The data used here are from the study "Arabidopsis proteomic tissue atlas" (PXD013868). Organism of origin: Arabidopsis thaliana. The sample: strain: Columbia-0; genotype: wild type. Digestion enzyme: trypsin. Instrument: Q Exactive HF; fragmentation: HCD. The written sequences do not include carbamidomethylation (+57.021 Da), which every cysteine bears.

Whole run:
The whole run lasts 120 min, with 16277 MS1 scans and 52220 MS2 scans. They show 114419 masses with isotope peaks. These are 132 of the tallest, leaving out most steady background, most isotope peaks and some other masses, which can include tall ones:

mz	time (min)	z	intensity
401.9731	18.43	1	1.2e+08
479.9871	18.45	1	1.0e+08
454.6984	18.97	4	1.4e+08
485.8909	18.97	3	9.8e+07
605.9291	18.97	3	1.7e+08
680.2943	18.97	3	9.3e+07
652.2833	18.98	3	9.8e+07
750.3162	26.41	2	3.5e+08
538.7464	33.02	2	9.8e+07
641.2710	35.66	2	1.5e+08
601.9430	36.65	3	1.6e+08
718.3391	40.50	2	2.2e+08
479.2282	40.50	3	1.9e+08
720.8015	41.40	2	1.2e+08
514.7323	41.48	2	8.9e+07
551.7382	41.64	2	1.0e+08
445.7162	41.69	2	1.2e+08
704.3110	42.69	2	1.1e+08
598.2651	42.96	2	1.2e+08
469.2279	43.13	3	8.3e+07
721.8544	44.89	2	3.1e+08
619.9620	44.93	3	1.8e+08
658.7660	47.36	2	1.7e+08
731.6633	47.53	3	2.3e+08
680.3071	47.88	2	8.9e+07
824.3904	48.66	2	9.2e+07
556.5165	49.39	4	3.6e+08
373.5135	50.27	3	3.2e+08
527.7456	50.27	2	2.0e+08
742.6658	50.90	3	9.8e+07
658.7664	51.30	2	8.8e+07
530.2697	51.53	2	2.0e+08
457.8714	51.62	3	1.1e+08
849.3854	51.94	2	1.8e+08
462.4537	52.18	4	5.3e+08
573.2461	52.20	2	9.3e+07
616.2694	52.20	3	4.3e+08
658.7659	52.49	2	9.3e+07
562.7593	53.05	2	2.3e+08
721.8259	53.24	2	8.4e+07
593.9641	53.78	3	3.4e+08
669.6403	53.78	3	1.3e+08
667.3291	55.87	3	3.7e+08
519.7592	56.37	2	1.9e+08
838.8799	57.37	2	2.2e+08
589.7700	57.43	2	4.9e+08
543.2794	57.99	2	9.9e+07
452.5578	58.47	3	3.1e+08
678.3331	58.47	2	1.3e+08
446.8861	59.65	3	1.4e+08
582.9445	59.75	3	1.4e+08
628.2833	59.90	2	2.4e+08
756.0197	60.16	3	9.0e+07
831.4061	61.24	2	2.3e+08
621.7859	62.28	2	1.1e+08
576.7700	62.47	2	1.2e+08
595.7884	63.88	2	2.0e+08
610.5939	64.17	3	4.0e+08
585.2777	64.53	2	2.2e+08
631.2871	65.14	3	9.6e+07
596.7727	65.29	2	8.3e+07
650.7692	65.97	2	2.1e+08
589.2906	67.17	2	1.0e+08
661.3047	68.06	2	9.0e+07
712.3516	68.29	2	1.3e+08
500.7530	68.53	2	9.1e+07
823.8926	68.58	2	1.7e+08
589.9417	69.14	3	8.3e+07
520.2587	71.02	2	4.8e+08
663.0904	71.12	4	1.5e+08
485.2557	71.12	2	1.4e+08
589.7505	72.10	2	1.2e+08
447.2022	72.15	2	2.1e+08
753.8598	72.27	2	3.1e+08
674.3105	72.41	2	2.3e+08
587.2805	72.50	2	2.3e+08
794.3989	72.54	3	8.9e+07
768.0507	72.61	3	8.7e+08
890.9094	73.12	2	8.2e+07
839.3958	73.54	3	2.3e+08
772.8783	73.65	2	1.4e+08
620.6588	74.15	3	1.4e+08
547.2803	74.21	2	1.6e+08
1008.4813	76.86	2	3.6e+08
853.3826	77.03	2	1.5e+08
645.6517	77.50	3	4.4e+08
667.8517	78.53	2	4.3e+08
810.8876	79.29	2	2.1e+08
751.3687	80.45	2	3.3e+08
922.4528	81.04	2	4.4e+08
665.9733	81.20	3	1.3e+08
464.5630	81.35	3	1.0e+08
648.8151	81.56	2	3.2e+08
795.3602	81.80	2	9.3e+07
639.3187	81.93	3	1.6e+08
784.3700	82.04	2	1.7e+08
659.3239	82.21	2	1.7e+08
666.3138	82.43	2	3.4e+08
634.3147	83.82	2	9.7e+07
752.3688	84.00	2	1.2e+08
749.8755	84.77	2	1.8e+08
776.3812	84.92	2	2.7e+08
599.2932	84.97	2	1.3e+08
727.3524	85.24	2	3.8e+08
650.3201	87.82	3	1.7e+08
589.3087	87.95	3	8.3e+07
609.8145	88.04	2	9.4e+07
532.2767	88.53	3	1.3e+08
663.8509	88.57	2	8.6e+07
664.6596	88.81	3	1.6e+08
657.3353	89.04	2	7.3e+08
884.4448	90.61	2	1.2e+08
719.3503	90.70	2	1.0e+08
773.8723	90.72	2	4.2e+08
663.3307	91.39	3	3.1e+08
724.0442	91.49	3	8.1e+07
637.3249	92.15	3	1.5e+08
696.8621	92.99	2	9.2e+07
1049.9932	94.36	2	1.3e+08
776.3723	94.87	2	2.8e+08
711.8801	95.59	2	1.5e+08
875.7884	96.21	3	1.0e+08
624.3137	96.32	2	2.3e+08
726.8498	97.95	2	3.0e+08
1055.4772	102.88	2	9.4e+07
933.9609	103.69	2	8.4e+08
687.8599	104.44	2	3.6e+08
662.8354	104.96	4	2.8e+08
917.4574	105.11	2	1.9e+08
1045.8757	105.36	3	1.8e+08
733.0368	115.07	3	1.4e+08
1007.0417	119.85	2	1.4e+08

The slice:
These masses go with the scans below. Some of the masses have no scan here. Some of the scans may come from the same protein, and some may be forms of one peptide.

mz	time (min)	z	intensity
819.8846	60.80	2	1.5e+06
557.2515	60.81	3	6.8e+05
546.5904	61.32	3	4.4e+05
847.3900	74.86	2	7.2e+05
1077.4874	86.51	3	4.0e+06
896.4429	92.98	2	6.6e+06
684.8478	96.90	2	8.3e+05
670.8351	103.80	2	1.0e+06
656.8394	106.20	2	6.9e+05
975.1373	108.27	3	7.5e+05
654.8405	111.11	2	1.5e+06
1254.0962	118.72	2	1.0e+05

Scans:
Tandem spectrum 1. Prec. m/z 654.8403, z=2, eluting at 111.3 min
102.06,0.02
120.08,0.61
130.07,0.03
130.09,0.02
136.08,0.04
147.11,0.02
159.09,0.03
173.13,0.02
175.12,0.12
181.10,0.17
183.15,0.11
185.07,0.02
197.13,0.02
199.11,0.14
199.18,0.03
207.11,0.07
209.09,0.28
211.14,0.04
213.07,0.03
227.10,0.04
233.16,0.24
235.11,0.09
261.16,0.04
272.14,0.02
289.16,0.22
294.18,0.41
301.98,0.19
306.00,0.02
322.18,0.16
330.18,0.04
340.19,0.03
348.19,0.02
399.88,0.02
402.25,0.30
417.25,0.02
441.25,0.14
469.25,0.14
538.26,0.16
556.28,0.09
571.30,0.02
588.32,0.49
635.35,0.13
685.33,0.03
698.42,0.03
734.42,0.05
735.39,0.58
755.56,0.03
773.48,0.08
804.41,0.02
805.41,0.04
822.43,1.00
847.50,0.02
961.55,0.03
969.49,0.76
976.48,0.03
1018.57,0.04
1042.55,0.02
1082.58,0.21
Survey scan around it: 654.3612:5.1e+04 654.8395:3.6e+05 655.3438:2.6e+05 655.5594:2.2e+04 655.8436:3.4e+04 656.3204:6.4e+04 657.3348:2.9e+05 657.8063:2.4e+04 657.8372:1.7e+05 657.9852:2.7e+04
Possible peptides:
#1 EPIFSFWLNR - 0.99
Assignments:
a1 102.06
imm F 120.08
imm W 159.09
y1 175.12
int. PI-CO 183.15
a2 199.11
int. FS-CO 207.11
b2-H2O 209.09
int. PI 211.14
b2 227.10
int. IF-CO 233.16
int. FS 235.11
int. IF 261.16
y2-NH3 272.14
y2 289.16
b3-H2O 322.18
int. IFS-H2O 330.18
b3 340.19
int. IFS 348.19
y3 402.25
b4-H2O 469.25
b5-H2O 556.28
y4-NH3 571.30
y4 588.32
y5 735.39
y6-H2O 804.41
y6 822.43
y7 969.49
y8 1082.58

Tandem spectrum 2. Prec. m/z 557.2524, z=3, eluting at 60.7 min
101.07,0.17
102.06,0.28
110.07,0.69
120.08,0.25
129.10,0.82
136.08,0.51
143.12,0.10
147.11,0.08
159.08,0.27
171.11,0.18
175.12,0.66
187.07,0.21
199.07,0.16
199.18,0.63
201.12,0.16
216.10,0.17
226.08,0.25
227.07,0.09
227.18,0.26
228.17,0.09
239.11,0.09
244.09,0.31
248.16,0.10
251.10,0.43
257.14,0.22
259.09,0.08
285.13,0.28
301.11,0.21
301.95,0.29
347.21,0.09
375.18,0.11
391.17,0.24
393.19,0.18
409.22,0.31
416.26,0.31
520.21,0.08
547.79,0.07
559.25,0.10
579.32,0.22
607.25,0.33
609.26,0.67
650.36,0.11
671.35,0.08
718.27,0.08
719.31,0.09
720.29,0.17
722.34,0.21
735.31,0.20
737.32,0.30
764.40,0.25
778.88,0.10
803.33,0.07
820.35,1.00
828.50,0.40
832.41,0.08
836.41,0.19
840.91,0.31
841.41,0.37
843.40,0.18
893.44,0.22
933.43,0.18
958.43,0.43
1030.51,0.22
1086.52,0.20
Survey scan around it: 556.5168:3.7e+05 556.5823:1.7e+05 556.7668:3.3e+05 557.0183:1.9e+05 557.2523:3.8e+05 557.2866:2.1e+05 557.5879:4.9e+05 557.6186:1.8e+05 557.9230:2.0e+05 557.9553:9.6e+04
Possible peptides:
#1 KFADNEDLQSEW[Dioxidation]R - 0.90
Assignments:
imm Q 101.07
imm E 102.06
imm F 120.08
y1 175.12
int. ADN 301.11
b3 347.21
y2-H2O 375.18
y2 393.19
b5-NH3 559.25
y4 609.26
y5-H2O 719.31
y5-NH3 720.29
y5 737.32
b7-NH3 803.33
b7 820.35
b8 933.43

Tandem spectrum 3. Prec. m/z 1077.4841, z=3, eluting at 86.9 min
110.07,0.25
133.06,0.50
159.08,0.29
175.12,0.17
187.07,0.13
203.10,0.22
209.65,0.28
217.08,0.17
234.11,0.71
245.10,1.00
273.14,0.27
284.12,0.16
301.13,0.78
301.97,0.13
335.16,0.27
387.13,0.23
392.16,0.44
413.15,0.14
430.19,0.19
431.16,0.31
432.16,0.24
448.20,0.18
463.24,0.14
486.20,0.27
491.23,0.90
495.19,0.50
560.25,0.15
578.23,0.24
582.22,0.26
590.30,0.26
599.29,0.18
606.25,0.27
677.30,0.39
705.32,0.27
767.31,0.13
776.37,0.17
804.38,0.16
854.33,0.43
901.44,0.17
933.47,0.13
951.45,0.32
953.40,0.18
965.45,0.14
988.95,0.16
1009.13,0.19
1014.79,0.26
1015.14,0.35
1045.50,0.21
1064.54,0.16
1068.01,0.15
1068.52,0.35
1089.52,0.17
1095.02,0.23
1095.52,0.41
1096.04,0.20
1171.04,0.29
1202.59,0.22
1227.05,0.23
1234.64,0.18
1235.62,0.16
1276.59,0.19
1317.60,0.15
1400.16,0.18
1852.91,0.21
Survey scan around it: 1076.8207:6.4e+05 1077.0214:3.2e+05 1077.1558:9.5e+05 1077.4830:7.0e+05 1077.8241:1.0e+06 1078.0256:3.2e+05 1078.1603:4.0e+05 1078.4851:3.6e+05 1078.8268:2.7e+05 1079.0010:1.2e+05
Possible peptides: no reliable match

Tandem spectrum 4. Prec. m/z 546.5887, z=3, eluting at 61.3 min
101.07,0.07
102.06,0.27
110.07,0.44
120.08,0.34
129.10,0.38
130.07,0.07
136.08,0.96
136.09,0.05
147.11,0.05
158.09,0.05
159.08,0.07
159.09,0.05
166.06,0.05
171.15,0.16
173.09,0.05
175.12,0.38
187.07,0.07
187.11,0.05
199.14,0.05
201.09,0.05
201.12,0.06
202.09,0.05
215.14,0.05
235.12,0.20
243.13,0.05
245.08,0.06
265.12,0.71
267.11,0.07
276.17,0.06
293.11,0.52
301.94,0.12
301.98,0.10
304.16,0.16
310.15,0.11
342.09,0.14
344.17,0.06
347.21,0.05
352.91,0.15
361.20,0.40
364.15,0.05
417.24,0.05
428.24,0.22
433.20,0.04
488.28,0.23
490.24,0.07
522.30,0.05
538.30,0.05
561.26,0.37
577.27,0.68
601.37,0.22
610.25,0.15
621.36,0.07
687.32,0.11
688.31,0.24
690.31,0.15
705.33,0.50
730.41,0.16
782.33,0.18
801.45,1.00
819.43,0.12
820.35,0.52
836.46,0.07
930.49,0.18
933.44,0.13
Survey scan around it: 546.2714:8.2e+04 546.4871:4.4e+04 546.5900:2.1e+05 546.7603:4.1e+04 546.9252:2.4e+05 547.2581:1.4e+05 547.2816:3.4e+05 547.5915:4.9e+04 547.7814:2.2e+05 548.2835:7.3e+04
Compared with scan 2, this peptide measures about 31.99 Da lighter. Shared peaks include scan 2's b3, b7, b8 and y1. Shifted by that mass: that scan's y2 to 361.20, y4 to 577.27.
Possible peptides:
#1 KFADNEDLQSEWR - 0.99
Assignments:
imm Q 101.07
imm E 102.06
imm F 120.08
y1-NH3 158.09
imm W 159.09
y1 175.12
b2 276.17
y2-NH3 344.17
b3 347.21
y2 361.20
y3 490.24
y4 577.27
b6 705.33
b7 820.35
b8 933.44

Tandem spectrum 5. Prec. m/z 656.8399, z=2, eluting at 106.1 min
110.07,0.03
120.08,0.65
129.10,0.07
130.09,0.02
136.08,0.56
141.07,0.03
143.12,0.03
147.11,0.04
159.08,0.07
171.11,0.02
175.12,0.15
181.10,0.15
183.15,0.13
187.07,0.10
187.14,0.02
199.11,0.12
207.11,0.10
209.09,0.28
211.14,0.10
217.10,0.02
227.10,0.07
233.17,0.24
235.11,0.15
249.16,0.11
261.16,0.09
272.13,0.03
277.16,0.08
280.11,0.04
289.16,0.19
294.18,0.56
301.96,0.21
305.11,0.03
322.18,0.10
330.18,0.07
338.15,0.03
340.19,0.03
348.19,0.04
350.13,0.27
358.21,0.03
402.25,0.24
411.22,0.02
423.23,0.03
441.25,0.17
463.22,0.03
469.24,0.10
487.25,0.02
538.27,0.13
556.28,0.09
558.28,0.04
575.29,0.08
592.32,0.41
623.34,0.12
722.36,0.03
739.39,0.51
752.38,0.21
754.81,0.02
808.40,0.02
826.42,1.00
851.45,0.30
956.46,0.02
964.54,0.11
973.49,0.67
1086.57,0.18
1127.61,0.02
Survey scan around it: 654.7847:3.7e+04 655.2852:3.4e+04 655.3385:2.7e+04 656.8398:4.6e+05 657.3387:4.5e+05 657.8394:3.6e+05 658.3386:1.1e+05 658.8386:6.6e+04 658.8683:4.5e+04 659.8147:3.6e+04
Compared with scan 1, the neutral mass is about 4.00 Da heavier. The peaks in common include scan 1's b2, b3, y1, y2 and y3. Shifted by that mass: that scan's y4 to 592.32, y5 to 739.39, y6 to 826.42, y7 to 973.49, y8 to 1086.57.
Possible peptides:
#1 EPIFSFW[Trp->Kynurenin]LNR - 0.90
Assignments:
imm F 120.08
y1 175.12
int. PI-CO 183.15
a2 199.11
int. FS-CO 207.11
b2-H2O 209.09
int. PI 211.14
int. FS-H2O 217.10
b2 227.10
int. IF-CO 233.17
int. FS 235.11
int. IF 261.16
y2-NH3 272.13
y2 289.16
b3-H2O 322.18
int. IFS-H2O 330.18
int. FW[Trp->Kynurenin] 338.15
b3 340.19
int. IFS 348.19
int. PIF 358.21
y3 402.25
b4-H2O 469.24
b4 487.25
int. SFW[Trp->Kynurenin]L 538.27
b5-H2O 556.28
y4-NH3 575.29
y4 592.32
y5-NH3 722.36
y5 739.39
y6-H2O 808.40
y6 826.42
y7-NH3 956.46
y7 973.49
y8 1086.57

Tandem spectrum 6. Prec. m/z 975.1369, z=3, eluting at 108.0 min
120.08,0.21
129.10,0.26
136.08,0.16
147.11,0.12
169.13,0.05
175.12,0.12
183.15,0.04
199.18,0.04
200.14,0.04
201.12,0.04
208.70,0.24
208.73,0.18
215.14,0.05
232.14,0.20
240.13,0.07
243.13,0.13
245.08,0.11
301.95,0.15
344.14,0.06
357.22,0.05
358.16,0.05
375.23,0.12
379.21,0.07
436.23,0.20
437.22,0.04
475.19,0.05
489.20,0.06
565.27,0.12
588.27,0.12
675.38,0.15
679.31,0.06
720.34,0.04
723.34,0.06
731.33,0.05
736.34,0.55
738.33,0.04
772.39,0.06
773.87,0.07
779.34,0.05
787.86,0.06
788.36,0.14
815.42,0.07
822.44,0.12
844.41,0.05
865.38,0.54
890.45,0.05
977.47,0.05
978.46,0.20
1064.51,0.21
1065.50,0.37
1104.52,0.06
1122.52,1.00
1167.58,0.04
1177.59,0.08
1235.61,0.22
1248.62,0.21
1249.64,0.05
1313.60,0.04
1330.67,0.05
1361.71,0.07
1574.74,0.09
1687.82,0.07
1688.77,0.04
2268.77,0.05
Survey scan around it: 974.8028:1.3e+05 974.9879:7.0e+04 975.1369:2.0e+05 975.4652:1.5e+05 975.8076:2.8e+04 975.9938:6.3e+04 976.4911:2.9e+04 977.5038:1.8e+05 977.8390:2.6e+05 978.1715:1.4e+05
Possible peptides:
#1 KFVGSGVFGSNSYDELIGSLEGNEGFGR as its M+1 isotope - 0.99
Assignments:
imm F 120.08
imm Y 136.08
y1 175.12
int. SL 201.12
int. EL-CO 215.14
y2 232.14
int. EL 243.13
int. DE 245.08
int. DEL 358.16
b3 375.23
y3 379.21
y4 436.23
y5 565.27
b7 675.38
y6 679.31
b14++ 723.34
y7 736.34
b15-NH3++ 779.34
b15++ 787.86
y15-NH3++ 788.36
b8 822.44
b16++ 844.41
y8 865.38
y9 978.46
y10 1065.50
y11-H2O 1104.52
y11 1122.52
b12 1167.58
y12 1235.61
b13-NH3 1313.60
b13 1330.67
b15 1574.74
b16 1687.82

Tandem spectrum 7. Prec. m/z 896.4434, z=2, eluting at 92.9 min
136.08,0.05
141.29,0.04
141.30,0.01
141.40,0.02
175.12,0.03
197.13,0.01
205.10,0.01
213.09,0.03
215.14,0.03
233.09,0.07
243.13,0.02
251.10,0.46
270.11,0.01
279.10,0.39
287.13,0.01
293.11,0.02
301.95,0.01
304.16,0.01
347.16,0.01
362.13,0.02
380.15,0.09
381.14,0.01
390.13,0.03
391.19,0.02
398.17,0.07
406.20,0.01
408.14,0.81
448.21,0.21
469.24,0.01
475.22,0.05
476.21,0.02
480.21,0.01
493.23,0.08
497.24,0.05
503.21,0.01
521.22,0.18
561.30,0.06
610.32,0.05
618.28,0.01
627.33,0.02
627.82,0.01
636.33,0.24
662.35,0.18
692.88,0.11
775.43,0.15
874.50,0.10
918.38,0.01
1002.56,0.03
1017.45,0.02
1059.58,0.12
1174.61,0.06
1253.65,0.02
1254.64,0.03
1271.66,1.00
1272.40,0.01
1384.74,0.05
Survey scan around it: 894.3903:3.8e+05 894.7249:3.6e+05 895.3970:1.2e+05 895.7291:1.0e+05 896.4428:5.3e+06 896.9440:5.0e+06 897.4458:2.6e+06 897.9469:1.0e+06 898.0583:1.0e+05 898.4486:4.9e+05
Possible peptides:
#1 N[Deamidated]YELPDGQVITIGSER - 0.98
Assignments:
imm Y 136.08
y1 175.12
int. IT-H2O 197.13
int. PD 213.09
int. IT 215.14
int. EL 243.13
a2 251.10
int. PDG 270.11
b2 279.10
y2-NH3 287.13
int. YE 293.11
y2 304.16
a3 380.15
b3-H2O 390.13
y3 391.19
int. PDGQ 398.17
int. YEL 406.20
b3 408.14
y4 448.21
a4 493.23
int. PDGQV 497.24
b4-H2O 503.21
b4 521.22
y5 561.30
int. PDGQVI 610.32
b5 618.28
y12-H2O++ 627.33
y12-NH3++ 627.82
y12++ 636.33
y6 662.35
y13++ 692.88
y7 775.43
y8 874.50
b8 918.38
y9 1002.56
b9 1017.45
y10 1059.58
y11 1174.61
y12-H2O 1253.65
y12-NH3 1254.64
y12 1271.66
y13 1384.74

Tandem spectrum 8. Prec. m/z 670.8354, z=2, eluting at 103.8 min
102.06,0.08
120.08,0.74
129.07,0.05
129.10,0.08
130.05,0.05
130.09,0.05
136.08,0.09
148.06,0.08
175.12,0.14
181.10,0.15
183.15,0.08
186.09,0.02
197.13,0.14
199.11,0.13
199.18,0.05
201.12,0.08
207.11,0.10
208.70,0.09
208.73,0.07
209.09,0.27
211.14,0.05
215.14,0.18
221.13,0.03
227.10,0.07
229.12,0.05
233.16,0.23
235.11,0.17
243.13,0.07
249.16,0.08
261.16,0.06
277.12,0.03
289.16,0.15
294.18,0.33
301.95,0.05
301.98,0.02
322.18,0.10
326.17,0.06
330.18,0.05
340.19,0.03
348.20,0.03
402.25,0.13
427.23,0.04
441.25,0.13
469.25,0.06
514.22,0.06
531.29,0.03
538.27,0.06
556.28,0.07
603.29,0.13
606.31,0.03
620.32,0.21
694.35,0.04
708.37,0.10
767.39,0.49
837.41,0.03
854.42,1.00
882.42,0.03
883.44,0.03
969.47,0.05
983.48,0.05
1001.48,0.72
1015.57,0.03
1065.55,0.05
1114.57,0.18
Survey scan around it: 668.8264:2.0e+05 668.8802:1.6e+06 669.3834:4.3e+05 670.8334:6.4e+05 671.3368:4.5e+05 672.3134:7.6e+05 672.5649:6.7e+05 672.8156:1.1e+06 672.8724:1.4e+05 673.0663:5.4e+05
Compared with scan 1, the neutral mass is about 31.99 Da heavier. Shared peaks include scan 1's b2, b3, y1, y2 and y3. Moved by the same mass: scan 1's y4 to 620.32, y5 to 767.39, y6 to 854.42, y7 to 1001.48, y8 to 1114.57.
Possible peptides:
#1 EPIFSFW[Dioxidation]LNR - 0.90
Assignments:
a1 102.06
imm F 120.08
y1 175.12
int. PI-CO 183.15
a2 199.11
int. FS-CO 207.11
b2-H2O 209.09
int. PI 211.14
b2 227.10
int. IF-CO 233.16
int. FS 235.11
int. IF 261.16
y2 289.16
b3-H2O 322.18
b3 340.19
y3 402.25
b4-H2O 469.25
b5-H2O 556.28
y4-NH3 603.29
y4 620.32
y5 767.39
y6 854.42
y7-H2O 983.48
y7 1001.48
y8 1114.57

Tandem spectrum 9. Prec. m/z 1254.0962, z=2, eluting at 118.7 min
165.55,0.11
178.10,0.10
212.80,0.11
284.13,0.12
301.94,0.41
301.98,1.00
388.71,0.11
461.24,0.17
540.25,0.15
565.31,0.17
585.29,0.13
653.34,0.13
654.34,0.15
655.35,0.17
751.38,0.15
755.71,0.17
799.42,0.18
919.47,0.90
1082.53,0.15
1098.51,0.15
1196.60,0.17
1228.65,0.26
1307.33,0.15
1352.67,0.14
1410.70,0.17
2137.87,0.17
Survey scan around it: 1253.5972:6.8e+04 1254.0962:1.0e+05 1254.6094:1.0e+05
Possible peptides:
#1 LASCFLDSMATLNYPAWGYGLR as its M+1 isotope - 0.90
Assignments:
y5 565.31
y11++ 655.35
y6 751.38
y8 919.47
y9 1082.53
y10 1196.60
y12 1410.70

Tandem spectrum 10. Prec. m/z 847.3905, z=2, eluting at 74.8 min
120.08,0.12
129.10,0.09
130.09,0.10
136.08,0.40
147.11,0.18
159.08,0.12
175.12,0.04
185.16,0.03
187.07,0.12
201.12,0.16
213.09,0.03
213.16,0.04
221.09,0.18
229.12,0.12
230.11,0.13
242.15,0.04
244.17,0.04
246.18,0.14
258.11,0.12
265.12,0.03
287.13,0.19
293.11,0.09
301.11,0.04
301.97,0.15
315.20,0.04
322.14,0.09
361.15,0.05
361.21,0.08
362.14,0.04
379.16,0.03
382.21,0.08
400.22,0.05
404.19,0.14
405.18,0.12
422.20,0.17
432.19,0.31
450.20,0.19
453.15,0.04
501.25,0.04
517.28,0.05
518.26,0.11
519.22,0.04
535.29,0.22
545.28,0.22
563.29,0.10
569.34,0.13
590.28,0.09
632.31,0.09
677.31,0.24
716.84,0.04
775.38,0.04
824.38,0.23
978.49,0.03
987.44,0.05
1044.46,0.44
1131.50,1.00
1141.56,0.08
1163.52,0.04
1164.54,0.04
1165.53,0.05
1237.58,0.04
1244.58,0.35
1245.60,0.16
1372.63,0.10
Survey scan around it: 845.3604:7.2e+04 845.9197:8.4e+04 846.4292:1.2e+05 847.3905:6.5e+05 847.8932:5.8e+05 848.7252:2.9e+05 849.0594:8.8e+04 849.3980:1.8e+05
Possible peptides:
#1 YGTGAISGYFSNDDVK - 0.99
Assignments:
imm F 120.08
y1-H2O 129.10
y1-NH3 130.09
imm Y 136.08
y1 147.11
int. GT 159.08
int. IS 201.12
b2 221.09
int. TGA 230.11
int. GAI 242.15
y2 246.18
int. GTGA 287.13
b3 322.14
b4-H2O 361.15
y3 361.21
b4 379.16
a5 422.20
b5-H2O 432.19
b5 450.20
a6 535.29
b6-H2O 545.28
b6 563.29
y5 590.28
b7-H2O 632.31
y6 677.31
y7 824.38
y8 987.44
y9 1044.46
y10 1131.50
y11 1244.58
y13 1372.63

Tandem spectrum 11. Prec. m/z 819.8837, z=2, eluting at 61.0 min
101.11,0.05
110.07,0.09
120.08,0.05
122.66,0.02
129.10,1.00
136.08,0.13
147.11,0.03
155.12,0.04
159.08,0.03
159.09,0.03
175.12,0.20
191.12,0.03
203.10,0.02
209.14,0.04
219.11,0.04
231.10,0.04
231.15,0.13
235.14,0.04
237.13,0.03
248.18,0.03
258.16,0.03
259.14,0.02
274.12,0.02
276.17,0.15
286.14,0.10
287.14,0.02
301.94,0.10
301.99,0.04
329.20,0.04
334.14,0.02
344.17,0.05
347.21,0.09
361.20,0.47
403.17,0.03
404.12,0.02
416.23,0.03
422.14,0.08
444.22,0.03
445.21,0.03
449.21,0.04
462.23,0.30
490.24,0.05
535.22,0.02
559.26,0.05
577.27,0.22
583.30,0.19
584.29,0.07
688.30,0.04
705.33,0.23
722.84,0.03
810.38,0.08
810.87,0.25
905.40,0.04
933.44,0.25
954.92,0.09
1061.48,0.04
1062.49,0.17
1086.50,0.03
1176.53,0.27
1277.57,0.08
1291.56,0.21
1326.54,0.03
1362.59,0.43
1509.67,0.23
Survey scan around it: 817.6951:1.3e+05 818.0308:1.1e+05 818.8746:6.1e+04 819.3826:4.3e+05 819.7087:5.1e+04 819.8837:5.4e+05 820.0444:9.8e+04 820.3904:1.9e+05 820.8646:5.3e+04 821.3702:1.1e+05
Possible peptides:
#1 KFADNEDLQSEWR as its M+1 isotope - 0.99
Assignments:
a1 101.11
imm F 120.08
imm W 159.09
y1 175.12
int. FA-CO 191.12
int. FA 219.11
a2 248.18
b2-H2O 258.16
b2-NH3 259.14
b2 276.17
b3-H2O 329.20
int. FAD 334.14
y2-NH3 344.17
b3 347.21
y2 361.20
b4-H2O 444.22
b4-NH3 445.21
b4 462.23
y3 490.24
b5-NH3 559.26
y4 577.27
b6-NH3 688.30
parent-H2O++ 810.38
parent-NH3++ 810.87
b8 933.44
b9 1061.48
y8 1062.49
y9 1176.53
b11 1277.57
y10 1291.56
y11 1362.59
y12 1509.67

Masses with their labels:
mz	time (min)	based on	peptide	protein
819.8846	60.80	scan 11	KFADNEDLQSEWR as its M+1 isotope	PHS1
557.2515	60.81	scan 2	KFADNEDLQSEW[Dioxidation]R	PHS1
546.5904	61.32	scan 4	KFADNEDLQSEWR	PHS1
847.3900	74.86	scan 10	YGTGAISGYFSNDDVK	APA3
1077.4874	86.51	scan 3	unlabelled	-
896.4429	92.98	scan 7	N[Deamidated]YELPDGQVITIGSER	ACT1
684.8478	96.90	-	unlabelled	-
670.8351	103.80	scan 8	EPIFSFW[Dioxidation]LNR	APA3
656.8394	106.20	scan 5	EPIFSFW[Trp->Kynurenin]LNR	APA3
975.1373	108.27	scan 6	KFVGSGVFGSNSYDELIGSLEGNEGFGR as its M+1 isotope	PHS1
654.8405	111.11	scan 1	EPIFSFWLNR	APA3
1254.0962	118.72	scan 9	LASCFLDSMATLNYPAWGYGLR as its M+1 isotope	PHS1

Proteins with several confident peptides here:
- Scans 1, 5, 8 and 10: 2 peptides of Aspartic proteinase A3 (APA3, Q9XEC4). These scans cover residues 149-164 and 222-231 of its 508 residues.
- Scans 2, 4, 6, 9 and 11: 3 peptides of Alpha-glucan phosphorylase 1 (PHS1, Q9LIB2). These scans cover residues 208-229, 647-659 and 869-896 of its 962 residues.